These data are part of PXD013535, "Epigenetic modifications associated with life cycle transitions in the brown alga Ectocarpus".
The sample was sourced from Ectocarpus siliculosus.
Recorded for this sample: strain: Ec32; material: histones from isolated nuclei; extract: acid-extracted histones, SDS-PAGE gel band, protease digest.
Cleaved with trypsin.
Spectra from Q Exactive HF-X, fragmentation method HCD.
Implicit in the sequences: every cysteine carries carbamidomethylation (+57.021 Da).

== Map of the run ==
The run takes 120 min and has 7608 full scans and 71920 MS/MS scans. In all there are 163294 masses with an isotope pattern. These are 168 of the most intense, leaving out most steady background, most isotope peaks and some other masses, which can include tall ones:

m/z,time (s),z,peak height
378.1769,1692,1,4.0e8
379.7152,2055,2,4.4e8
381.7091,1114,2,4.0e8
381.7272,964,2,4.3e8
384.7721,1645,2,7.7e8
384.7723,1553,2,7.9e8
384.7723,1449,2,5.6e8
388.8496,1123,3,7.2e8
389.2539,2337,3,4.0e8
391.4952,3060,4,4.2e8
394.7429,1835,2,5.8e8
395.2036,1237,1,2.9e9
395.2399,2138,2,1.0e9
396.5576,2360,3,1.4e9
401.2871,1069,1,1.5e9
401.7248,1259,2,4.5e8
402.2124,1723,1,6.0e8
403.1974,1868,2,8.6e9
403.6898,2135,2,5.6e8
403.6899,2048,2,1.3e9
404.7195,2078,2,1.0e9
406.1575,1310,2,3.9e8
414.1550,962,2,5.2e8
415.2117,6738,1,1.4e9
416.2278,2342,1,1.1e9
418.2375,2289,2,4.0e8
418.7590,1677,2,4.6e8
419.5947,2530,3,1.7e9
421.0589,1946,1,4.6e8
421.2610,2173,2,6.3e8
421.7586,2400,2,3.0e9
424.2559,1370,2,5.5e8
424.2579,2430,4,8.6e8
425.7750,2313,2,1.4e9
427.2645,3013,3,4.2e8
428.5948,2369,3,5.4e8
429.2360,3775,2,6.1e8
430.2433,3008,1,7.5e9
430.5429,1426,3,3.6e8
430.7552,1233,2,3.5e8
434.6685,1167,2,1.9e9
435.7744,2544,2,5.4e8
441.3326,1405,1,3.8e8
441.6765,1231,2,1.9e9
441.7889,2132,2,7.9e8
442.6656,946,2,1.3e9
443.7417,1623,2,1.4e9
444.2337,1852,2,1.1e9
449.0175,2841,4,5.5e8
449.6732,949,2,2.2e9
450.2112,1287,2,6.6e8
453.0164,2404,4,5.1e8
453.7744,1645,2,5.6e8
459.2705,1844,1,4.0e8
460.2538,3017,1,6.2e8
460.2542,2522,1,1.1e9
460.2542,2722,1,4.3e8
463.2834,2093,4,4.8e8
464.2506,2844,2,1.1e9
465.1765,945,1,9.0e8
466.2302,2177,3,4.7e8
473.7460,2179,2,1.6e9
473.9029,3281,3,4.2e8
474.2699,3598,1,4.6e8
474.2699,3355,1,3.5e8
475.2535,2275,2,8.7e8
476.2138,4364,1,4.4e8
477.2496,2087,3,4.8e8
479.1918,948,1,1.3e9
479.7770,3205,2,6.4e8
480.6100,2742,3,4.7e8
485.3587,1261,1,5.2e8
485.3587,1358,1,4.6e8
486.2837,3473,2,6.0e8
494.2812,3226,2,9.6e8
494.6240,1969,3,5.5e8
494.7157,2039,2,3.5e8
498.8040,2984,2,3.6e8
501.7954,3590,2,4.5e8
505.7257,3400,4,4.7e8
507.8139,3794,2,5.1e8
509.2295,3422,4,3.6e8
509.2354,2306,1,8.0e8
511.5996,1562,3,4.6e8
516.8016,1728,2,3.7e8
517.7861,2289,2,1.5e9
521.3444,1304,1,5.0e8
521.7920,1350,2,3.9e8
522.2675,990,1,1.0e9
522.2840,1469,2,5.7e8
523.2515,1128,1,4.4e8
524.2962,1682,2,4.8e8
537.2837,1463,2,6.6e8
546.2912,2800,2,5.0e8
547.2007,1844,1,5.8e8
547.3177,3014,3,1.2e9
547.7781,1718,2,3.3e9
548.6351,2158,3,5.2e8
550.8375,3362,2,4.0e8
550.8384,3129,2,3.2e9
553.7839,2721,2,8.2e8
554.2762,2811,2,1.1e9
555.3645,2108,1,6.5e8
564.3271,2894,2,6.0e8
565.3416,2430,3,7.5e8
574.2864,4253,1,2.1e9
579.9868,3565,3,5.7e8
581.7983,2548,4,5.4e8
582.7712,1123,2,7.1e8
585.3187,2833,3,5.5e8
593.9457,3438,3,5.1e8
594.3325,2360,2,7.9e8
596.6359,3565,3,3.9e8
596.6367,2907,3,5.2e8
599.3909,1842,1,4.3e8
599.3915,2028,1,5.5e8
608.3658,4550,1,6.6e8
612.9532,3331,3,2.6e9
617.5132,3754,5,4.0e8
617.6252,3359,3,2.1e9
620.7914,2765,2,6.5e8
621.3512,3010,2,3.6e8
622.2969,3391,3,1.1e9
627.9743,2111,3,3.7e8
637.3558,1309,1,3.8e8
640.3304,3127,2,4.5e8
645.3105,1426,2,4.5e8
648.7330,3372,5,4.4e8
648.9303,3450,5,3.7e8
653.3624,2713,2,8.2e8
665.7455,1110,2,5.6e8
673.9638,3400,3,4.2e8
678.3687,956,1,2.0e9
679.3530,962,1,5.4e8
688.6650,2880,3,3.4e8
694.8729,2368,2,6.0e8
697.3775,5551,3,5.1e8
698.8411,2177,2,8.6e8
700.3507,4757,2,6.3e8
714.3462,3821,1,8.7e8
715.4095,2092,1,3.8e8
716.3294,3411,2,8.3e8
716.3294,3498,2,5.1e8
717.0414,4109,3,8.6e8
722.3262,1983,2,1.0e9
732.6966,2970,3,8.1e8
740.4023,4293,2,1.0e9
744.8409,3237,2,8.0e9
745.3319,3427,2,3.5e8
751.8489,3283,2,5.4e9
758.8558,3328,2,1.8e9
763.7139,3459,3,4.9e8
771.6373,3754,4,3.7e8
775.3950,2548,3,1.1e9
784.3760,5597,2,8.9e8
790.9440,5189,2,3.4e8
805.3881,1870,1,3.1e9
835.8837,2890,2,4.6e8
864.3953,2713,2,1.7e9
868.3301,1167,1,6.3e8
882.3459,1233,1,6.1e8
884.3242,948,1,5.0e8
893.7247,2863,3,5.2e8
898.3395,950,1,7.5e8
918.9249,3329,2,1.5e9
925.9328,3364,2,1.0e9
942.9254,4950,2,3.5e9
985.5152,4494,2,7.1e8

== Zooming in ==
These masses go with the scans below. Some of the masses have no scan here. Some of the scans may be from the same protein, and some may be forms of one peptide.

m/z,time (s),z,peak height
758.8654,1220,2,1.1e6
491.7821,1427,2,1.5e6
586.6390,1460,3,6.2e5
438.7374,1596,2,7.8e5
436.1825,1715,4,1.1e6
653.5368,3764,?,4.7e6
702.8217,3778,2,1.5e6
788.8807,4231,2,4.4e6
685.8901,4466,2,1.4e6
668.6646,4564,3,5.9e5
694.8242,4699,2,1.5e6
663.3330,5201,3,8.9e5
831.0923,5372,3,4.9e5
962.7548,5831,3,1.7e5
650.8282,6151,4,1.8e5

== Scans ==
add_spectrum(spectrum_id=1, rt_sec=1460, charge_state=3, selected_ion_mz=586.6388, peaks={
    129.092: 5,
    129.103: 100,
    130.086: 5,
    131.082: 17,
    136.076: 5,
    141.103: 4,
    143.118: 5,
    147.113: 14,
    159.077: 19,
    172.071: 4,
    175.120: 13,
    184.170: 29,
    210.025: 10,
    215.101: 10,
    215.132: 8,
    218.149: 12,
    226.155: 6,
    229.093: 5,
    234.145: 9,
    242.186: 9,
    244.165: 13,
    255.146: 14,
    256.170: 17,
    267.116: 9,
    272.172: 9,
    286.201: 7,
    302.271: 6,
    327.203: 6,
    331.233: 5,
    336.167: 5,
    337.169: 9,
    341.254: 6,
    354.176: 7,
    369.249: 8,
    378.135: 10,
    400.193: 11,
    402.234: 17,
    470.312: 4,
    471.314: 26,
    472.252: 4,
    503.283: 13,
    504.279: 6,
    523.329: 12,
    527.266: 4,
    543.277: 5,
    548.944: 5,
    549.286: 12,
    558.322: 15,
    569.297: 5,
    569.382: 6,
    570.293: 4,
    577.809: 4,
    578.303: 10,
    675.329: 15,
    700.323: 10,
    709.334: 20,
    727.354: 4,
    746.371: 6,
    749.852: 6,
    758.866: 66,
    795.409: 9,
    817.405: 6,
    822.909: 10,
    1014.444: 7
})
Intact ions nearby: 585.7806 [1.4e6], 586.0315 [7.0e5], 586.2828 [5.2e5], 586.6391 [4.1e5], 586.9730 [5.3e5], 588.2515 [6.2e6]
Marked peaks: 147.113: y1 +K, 234.145: y2 +S, 402.234: y4 +PA, 503.283: y5 +T, 675.329: y7 +GD, 746.371: y8 +A, 817.405: y9 +A, 709.334: y14²⁺, 758.866: y15²⁺ +V, 822.909: y16²⁺ +K, 548.944: y16³⁺, 242.186: b2 +LK, 341.254: b3 +V, 129.103: y1-H2O, 130.086: y1-NH3, 700.323: y14-H2O²⁺, 749.852: y15-H2O²⁺
ID: LKVAREEDAAGDTPASK - near certain, 99%

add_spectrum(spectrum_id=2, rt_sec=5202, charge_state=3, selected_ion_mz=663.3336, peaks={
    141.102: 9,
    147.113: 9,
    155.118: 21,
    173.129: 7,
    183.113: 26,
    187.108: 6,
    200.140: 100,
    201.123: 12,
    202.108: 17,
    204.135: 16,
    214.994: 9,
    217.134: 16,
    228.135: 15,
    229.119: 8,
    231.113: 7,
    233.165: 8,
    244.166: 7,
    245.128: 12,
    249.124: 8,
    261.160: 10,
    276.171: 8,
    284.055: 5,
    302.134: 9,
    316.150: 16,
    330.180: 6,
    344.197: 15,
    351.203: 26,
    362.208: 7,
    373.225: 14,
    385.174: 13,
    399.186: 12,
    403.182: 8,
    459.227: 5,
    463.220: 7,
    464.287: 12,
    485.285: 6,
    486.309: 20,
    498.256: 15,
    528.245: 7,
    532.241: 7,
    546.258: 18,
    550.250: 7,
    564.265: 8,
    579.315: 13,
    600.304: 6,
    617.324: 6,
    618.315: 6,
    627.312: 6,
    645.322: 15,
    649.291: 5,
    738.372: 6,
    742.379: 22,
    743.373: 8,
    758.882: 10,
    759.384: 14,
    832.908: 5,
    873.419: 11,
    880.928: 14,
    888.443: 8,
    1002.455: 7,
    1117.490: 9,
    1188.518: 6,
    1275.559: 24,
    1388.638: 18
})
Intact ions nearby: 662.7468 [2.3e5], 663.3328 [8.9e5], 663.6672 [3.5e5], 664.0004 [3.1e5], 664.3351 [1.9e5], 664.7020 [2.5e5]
Marked peaks: 147.113: y1 +K, 204.135: y2 +G, 351.203: y3 +F, 464.287: y4 +I, 579.315: y5 +D, 742.379: y6 +Y, 873.419: y7 +M, 1002.455: y8 +E, 1117.490: y9 +D, 1188.518: y10 +A, 1275.559: y11 +S, 1388.638: y12 +I, 880.928: y15²⁺ +PFK, 228.135: b2 +NL, 187.108: y2-NH3, 200.140: a2, 173.129: internal IS-CO, 183.113: internal IS-H2O, 201.123: internal IS, 217.134: internal PF-CO, 229.119: internal DI, 233.165: internal IF-CO, 245.128: internal PF, 261.160: internal IF, 276.171: internal FK, 373.225: internal PFK, 486.309: internal LPFK
ID: NLPFKISADEMYDIFGK - near certain, 99%

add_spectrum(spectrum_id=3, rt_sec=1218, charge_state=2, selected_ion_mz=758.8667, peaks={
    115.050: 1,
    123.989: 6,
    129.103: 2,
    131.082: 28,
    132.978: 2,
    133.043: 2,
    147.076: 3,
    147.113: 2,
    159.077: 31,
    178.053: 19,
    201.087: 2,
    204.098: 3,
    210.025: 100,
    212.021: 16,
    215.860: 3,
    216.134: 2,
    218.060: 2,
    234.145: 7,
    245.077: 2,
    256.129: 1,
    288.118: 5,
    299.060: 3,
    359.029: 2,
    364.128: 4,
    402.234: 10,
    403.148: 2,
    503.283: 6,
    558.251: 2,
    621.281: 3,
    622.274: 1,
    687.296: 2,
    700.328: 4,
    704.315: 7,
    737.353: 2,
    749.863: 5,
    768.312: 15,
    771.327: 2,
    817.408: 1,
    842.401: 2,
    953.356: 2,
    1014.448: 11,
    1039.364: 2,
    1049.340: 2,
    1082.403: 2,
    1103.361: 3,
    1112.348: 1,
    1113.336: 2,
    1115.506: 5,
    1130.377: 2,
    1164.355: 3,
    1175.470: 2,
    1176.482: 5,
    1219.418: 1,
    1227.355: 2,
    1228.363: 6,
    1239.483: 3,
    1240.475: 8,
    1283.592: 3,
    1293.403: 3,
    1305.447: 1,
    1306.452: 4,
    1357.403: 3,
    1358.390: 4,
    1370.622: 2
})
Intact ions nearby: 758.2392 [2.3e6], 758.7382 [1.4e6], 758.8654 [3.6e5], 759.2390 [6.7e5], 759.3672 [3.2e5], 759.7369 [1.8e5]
Compared with scan 1, the neutral mass is about 241.18 Da lighter. Shared peaks include that scan's y1, y2, y4, y5 and y9.
Marked peaks: 147.113: y1 +K, 234.145: y2 +S, 402.234: y4 +PA, 503.283: y5 +T, 817.408: y9, 700.328: b6, 842.401: b8 +AA, 1014.448: b10 +GD, 1115.506: b11 +T, 558.251: b11²⁺, 1283.592: b13 +PA, 1370.622: b14 +S, 129.103: y1-H2O, 216.134: y2-H2O, 749.863: p-H2O²⁺
ID: VAREEDAAGDTPASK - very likely, 90%

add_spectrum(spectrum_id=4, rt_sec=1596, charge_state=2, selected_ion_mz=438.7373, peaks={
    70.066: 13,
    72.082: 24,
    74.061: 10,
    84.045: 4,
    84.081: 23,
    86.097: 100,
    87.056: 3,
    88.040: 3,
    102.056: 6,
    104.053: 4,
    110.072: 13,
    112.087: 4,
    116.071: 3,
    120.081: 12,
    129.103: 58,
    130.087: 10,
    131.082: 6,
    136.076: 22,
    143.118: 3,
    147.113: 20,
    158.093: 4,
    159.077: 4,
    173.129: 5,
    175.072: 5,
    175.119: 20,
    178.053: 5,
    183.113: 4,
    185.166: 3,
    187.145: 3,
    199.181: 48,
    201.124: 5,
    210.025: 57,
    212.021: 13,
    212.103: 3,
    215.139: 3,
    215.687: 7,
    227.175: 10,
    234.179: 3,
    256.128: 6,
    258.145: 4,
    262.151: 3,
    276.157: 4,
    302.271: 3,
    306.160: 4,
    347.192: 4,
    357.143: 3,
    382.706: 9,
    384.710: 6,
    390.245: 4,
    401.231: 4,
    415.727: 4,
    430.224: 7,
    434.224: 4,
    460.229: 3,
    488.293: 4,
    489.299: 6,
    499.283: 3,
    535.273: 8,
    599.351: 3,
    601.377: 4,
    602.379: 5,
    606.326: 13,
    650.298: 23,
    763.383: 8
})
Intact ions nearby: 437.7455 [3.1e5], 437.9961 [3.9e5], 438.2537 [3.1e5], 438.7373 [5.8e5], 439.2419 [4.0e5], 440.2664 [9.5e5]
Marked peaks: 147.113: y1 +K, 276.157: y2 +E, 347.192: y3 +A, 434.224: y4 +S, 535.273: y5 +T, 650.298: y6 +D, 763.383: y7 +L, 227.175: b2 +LL, 129.103: y1-H2O, 130.087: y1-NH3, 258.145: y2-H2O, 199.181: a2, 430.224: p-NH3²⁺, 74.061: T immonium, 84.045: E-H2O immonium, 84.081: K-NH3 immonium, 86.097: L/I immonium, 88.040: D immonium, 102.056: E immonium
ID: LLDTSAEK - near certain, 99%

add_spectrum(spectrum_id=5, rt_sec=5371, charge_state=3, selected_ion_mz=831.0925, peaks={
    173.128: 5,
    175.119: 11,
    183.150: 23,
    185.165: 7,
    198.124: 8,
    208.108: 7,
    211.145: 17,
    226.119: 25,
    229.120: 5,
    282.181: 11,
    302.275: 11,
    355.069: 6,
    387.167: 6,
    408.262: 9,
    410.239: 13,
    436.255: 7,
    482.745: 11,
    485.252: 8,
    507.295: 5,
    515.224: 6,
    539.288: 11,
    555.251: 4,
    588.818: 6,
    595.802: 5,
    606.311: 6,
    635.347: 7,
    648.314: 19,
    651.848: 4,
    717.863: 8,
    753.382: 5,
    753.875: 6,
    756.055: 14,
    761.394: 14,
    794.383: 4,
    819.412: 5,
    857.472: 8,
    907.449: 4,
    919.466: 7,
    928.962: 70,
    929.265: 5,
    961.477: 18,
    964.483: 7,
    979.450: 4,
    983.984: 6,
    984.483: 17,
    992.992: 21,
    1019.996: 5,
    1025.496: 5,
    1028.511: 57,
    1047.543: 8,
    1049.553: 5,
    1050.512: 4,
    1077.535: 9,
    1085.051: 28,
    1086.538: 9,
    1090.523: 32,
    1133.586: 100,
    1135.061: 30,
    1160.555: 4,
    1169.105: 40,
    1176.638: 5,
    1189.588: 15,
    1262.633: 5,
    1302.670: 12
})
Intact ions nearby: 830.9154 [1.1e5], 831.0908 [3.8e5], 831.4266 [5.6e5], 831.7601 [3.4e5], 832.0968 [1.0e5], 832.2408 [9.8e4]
Marked peaks: 175.119: y1 +R, 485.252: y3 +YF, 648.314: y4 +Y, 761.394: y5 +L, 961.477: y7 +EA, 1090.523: y8 +E, 928.962: y15²⁺, 992.992: y16²⁺ +Q, 1028.511: y17²⁺ +A, 1085.051: y18²⁺ +L, 1133.586: y19²⁺ +P, 756.055: y19³⁺, 1169.105: y20²⁺ +A, 226.119: b3 +GPA, 436.255: b5 +PL, 507.295: b6 +A, 635.347: b7 +Q, 1189.588: b12, 1302.670: b13 +I, 651.848: b13²⁺, 983.984: y16-H2O²⁺, 984.483: y16-NH3²⁺, 1019.996: y17-NH3²⁺, 208.108: b3-H2O, 198.124: a3, 408.262: a5, 183.150: internal PL-CO, 211.145: internal PL, 229.120: internal DI, 282.181: internal APL, 410.239: internal PLAQ, 555.251: internal PGRED
ID: GPAPLAQPGREDIVEEALYYFR - near certain, 99%

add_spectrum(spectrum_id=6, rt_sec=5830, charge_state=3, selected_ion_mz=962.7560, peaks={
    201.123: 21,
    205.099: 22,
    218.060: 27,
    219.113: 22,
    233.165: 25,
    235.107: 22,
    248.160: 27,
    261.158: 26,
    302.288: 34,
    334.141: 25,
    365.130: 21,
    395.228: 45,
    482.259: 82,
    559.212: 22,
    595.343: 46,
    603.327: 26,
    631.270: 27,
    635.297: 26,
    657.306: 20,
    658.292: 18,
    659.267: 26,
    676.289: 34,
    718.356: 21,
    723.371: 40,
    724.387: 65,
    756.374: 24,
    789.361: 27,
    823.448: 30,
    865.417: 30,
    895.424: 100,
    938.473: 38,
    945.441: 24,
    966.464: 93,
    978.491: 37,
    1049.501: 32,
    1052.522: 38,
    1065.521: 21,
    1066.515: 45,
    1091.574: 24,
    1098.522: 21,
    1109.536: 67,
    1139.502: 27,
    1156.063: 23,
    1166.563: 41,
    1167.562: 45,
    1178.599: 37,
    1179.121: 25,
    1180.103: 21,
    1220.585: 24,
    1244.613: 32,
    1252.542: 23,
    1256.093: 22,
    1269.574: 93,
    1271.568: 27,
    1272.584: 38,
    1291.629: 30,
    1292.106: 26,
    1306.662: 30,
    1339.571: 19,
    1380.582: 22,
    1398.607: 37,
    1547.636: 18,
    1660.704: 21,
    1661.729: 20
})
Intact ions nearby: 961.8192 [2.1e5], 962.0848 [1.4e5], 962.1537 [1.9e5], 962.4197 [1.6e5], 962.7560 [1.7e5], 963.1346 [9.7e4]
Marked peaks: no assignments
ID: no reliable match

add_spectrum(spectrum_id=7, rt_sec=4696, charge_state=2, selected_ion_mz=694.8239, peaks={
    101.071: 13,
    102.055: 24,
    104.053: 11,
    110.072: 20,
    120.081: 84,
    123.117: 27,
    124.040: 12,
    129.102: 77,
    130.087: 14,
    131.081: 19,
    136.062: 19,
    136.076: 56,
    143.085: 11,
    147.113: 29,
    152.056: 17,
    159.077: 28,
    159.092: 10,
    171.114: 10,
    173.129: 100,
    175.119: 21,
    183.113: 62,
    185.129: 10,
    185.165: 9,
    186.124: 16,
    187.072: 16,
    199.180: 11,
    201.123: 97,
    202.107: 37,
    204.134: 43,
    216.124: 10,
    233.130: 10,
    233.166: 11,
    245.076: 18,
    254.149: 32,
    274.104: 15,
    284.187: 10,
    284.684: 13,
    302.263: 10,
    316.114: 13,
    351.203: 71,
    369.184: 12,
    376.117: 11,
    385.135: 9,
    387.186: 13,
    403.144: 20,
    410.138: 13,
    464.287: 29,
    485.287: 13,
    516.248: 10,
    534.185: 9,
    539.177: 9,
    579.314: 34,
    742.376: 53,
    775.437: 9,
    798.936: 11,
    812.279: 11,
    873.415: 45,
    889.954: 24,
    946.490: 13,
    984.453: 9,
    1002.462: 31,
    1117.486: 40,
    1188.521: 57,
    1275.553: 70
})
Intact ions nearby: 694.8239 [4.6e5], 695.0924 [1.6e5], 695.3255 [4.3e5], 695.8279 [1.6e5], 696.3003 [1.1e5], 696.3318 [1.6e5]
Compared with scan 2, the neutral mass is about 599.35 Da lighter. Shared peaks include scan 2's y4, y5, y6, y7, y8, y9, y10 and y11.
Marked peaks: 147.113: y1 +K, 204.134: y2 +G, 351.203: y3 +F, 464.287: y4 +I, 579.314: y5 +D, 742.376: y6 +Y, 873.415: y7 +M, 1002.462: y8 +E, 1117.486: y9 +D, 1188.521: y10 +A, 1275.553: y11 +S, 201.123: b2 +IS, 387.186: b4 +AD, 129.102: y1-H2O, 130.087: y1-NH3, 186.124: y2-H2O, 984.453: y8-H2O, 183.113: b2-H2O, 254.149: b3-H2O, 173.129: a2, 131.081: internal SA-CO, 159.077: internal SA, 187.072: internal AD, 245.076: internal DE, 274.104: internal SAD, 316.114: internal ADE, 376.117: internal DEM, 403.144: internal SADE, 410.138: internal MYD, 539.177: internal DEMY, 102.055: E immonium, 104.053: M immonium, 120.081: F immonium, 136.076: Y immonium
ID: ISADEMYDIFGK - near certain, 99%

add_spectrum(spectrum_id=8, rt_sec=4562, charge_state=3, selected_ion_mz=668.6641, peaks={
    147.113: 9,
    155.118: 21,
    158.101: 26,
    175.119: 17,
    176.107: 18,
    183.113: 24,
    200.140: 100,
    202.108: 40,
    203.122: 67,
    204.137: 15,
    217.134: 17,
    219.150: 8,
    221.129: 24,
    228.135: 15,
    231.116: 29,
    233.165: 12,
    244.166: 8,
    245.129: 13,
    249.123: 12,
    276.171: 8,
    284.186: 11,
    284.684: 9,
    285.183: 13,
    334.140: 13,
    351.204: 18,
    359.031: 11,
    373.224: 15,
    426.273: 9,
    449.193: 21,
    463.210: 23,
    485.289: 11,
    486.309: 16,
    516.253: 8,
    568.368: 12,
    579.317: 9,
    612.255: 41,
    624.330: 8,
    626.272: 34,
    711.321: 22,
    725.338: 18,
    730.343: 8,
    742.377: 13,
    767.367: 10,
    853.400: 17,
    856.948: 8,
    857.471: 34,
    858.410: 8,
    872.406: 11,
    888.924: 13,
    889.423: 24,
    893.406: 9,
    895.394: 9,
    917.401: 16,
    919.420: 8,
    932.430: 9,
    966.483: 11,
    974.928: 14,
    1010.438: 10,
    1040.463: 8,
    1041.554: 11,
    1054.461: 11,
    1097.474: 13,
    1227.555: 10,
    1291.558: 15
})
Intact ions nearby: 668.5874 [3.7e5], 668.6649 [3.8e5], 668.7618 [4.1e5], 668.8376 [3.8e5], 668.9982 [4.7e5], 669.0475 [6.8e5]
Against scan 2, this peptide measures about 15.99 Da heavier. Recurring here: scan 2's b2, y1, y2, y3, y5 and y6. Shifted by that mass, divided by the ion's charge: scan 2's y7 to 889.423, y11 to 1291.558, y15²⁺ to 888.924.
Marked peaks: 147.113: y1 +K, 204.137: y2 +G, 351.204: y3 +F, 176.107: y3²⁺, 579.317: y5 +DI, 742.377: y6 +Y, 889.423: y7 +M(ox), 1291.558: y11, 888.924: y15²⁺, 228.135: b2 +NL, 725.338: y6-NH3, 872.406: y7-NH3, 1227.555: y11-CH4SO, 200.140: a2, 373.224: internal PFK, 486.309: internal LPFK
ID: NLPFKISADEM(ox)YDIFGK - near certain, 99%

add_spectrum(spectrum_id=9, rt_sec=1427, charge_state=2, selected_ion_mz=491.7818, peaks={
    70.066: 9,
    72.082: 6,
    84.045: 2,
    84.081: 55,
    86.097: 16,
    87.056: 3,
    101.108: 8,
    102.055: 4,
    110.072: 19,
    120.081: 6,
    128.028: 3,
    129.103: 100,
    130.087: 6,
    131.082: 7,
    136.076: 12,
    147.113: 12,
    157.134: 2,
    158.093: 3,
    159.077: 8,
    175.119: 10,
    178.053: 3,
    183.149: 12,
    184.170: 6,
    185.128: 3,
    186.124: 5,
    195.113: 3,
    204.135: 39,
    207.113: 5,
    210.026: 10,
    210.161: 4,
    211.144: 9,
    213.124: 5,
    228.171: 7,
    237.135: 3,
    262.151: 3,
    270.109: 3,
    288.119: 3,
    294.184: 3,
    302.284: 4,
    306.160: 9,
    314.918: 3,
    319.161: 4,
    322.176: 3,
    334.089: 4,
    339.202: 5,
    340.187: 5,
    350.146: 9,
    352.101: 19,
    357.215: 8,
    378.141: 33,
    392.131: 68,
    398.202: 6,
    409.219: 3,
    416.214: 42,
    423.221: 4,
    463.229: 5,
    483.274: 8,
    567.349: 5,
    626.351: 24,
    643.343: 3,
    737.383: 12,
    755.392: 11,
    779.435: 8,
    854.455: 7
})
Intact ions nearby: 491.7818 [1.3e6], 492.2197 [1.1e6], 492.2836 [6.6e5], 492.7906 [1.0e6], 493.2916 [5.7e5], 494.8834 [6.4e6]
Marked peaks: no assignments
ID: no reliable match

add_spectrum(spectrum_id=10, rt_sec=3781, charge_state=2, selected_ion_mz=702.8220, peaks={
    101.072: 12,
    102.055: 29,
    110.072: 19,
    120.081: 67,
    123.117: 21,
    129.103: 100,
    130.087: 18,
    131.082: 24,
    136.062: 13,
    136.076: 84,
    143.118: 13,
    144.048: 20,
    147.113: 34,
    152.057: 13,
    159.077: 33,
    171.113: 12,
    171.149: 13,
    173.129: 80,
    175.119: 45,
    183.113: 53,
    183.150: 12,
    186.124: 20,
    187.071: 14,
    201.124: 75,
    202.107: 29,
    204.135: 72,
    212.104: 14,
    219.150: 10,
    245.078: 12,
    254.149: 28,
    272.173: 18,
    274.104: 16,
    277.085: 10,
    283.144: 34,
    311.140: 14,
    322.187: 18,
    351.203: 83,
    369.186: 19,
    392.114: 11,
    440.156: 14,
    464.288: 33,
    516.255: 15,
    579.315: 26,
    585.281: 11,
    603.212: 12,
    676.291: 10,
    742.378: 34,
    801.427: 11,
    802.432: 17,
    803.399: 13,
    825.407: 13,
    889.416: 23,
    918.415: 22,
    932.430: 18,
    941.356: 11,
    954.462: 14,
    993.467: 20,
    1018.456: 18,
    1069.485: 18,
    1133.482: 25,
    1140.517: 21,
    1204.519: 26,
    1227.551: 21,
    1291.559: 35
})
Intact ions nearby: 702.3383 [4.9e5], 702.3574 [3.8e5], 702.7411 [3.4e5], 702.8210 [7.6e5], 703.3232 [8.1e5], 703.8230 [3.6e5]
Against scan 7, the neutral mass is about 16.00 Da heavier. The peaks in common include scan 7's b2, y1, y2, y3, y4, y5 and y6. Moved by the same mass: scan 7's y7 to 889.416, y8 to 1018.456, y9 to 1133.482, y10 to 1204.519, y11 to 1291.559.
Marked peaks: 147.113: y1 +K, 204.135: y2 +G, 351.203: y3 +F, 464.288: y4 +I, 579.315: y5 +D, 742.378: y6 +Y, 889.416: y7 +M(ox), 1018.456: y8 +E, 1133.482: y9 +D, 1204.519: y10 +A, 1291.559: y11 +S, 201.124: b2 +IS, 941.356: b8, 129.103: y1-H2O, 130.087: y1-NH3, 186.124: y2-H2O, 954.462: y8-CH4SO, 1069.485: y9-CH4SO, 1140.517: y10-CH4SO, 1227.551: y11-CH4SO, 183.113: b2-H2O, 254.149: b3-H2O, 173.129: a2, 131.082: internal SA-CO, 159.077: internal SA, 187.071: internal AD, 245.078: internal DE, 274.104: internal SAD, 277.085: internal EM(ox), 392.114: internal DEM(ox), 102.055: E immonium, 120.081: F immonium, 136.076: Y immonium
ID: ISADEM(ox)YDIFGK - near certain, 99%

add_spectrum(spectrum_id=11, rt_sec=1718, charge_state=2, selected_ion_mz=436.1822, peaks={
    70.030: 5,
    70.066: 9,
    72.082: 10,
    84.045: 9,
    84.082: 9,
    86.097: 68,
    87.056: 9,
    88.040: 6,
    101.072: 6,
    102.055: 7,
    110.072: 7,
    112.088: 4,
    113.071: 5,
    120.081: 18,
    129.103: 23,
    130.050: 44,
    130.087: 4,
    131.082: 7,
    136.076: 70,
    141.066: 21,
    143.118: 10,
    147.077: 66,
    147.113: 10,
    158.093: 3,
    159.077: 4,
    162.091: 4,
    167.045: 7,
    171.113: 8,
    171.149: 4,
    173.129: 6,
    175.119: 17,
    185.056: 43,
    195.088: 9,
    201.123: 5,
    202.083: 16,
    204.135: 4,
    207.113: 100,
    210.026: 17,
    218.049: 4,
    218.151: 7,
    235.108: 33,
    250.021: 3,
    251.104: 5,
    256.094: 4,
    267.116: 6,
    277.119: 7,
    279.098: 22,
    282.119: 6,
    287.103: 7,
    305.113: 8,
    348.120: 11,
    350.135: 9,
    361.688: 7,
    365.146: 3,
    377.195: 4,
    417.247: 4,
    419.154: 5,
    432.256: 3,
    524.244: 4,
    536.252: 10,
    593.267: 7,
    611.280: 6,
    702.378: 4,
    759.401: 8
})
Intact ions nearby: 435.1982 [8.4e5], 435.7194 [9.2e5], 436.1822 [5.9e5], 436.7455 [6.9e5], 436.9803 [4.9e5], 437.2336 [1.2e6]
Marked peaks: no assignments
ID: unassigned

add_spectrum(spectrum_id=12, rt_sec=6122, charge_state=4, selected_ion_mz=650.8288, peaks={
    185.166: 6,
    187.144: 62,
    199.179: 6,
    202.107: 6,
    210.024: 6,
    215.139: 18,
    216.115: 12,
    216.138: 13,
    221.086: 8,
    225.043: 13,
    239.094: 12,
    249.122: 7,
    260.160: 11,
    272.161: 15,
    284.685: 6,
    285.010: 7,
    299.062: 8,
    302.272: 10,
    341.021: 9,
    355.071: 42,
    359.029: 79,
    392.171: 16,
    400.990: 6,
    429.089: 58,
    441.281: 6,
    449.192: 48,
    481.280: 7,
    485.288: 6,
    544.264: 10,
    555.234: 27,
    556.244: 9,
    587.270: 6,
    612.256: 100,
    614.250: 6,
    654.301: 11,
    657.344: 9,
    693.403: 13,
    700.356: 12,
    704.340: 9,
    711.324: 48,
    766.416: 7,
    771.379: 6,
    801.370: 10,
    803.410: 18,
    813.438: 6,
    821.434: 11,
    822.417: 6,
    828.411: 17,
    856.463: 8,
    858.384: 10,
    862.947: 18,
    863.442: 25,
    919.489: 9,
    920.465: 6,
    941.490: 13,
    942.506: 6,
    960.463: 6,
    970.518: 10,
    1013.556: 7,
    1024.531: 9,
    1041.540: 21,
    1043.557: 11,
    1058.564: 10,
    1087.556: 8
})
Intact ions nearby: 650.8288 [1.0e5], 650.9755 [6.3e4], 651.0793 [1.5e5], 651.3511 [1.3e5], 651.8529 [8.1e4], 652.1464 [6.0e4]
Marked peaks: no assignments
ID: no peptide assigned

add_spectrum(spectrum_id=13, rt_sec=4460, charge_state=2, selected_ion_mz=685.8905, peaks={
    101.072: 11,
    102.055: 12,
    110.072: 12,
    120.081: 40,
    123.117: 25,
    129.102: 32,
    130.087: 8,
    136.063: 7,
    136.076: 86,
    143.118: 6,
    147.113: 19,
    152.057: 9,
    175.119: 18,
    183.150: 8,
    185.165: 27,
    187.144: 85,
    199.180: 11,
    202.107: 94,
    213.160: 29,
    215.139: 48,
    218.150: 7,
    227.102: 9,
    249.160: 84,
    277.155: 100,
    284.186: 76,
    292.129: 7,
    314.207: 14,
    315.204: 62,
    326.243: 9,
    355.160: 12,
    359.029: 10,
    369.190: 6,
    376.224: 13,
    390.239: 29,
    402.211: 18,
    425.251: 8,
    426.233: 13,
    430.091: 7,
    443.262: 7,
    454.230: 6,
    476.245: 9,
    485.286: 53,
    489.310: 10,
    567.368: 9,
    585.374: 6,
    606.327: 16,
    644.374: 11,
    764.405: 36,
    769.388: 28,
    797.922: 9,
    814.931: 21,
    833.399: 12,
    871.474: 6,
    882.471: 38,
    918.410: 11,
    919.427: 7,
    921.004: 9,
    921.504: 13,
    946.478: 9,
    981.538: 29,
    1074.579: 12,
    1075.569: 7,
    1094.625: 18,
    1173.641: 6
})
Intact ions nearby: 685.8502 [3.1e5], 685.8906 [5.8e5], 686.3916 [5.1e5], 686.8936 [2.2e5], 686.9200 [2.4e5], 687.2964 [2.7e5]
Marked peaks: 147.113: y1 +K, 218.150: y2 +A, 315.204: y3 +P, 443.262: y4 +Q, 606.327: y5 +Y, 769.388: y6 +Y, 882.471: y7 +L, 981.538: y8 +V, 1094.625: y9 +I, 277.155: b2 +YL, 390.239: b3 +I, 489.310: b4 +V, 129.102: y1-H2O, 130.087: y1-NH3, 425.251: y4-H2O, 426.233: y4-NH3, 249.160: a2, 326.243: internal LIV, 376.224: internal VLY, 101.072: Q immonium, 136.076: Y immonium
ID: YLIVLYYQPAK - near certain, 99%

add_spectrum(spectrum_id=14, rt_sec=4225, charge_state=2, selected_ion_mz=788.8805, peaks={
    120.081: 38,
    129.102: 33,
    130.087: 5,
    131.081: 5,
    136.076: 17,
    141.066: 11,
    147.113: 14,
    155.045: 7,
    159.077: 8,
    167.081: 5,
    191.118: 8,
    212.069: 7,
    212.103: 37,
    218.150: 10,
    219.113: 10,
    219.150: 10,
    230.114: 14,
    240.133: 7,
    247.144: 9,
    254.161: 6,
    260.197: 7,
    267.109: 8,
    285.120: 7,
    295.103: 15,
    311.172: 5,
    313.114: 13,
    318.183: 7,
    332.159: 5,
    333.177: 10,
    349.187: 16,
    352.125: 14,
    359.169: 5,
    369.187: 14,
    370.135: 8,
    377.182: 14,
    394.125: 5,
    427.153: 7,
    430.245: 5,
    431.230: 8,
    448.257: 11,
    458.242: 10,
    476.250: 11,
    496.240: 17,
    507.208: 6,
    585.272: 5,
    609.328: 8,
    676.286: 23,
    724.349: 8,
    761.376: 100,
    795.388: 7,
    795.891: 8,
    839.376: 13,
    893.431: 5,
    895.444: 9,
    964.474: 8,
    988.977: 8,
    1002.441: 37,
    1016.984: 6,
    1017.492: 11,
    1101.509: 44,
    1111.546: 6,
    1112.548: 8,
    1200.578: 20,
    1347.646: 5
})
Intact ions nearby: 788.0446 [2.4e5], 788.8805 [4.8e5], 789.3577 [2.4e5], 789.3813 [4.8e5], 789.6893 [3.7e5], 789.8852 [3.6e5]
Marked peaks: 147.113: y1 +K, 218.150: y2 +A, 333.177: y3 +D, 496.240: y4 +Y, 609.328: y5 +I, 724.349: y6 +D, 839.376: y7 +D, 1002.441: y8 +Y, 1101.509: y9 +V, 1200.578: y10 +V, 1347.646: y11 +F, 159.077: b2 +GT, 230.114: b3 +A, 377.182: b4 +F, 476.250: b5 +V, 129.102: y1-H2O, 130.087: y1-NH3, 141.066: b2-H2O, 212.103: b3-H2O, 359.169: b4-H2O, 458.242: b5-H2O, 131.081: a2, 349.187: a4, 448.257: a5, 191.118: internal AF-CO, 219.113: internal AF, 219.150: internal FV-CO, 247.144: internal FV, 318.183: internal AFV, 394.125: internal YDD, 507.208: internal YDDI, 120.081: F immonium, 136.076: Y immonium
ID: GTAFVVYDDIYDAK - near certain, 99%

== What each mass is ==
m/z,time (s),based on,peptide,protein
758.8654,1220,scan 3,VAREEDAAGDTPASK,RRM domain-containing protein (D7G0W6)
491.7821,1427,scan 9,unknown,-
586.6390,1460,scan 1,LKVAREEDAAGDTPASK,RRM domain-containing protein (D7G0W6)
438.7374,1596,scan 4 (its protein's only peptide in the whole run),LLDTSAEK,psbP (rests on one peptide)
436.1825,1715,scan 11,unknown,-
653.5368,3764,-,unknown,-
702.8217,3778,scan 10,ISADEM(ox)YDIFGK,RRM domain-containing protein (D7G0W6)
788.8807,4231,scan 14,GTAFVVYDDIYDAK,RRM domain-containing protein (D7G0W6)
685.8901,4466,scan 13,YLIVLYYQPAK,RRM domain-containing protein (D7G0W6)
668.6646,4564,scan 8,NLPFKISADEM(ox)YDIFGK,RRM domain-containing protein (D7G0W6)
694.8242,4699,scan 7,ISADEMYDIFGK,RRM domain-containing protein (D7G0W6)
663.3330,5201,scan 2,NLPFKISADEMYDIFGK,RRM domain-containing protein (D7G0W6)
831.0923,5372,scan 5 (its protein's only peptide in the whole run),GPAPLAQPGREDIVEEALYYFR,Actin-related protein 2/3 complex subunit 3 (D7G978) (rests on one peptide)
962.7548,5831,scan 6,unknown,-
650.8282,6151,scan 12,unknown,-

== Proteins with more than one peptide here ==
- Scans 1, 2, 3, 7, 8, 10, 13 and 14: 6 peptides of RRM domain-containing protein (Esi_0042_0051, D7G0W6). These scans cover residues 15-31, 48-61, 76-86 and 107-123 of its 123 residues.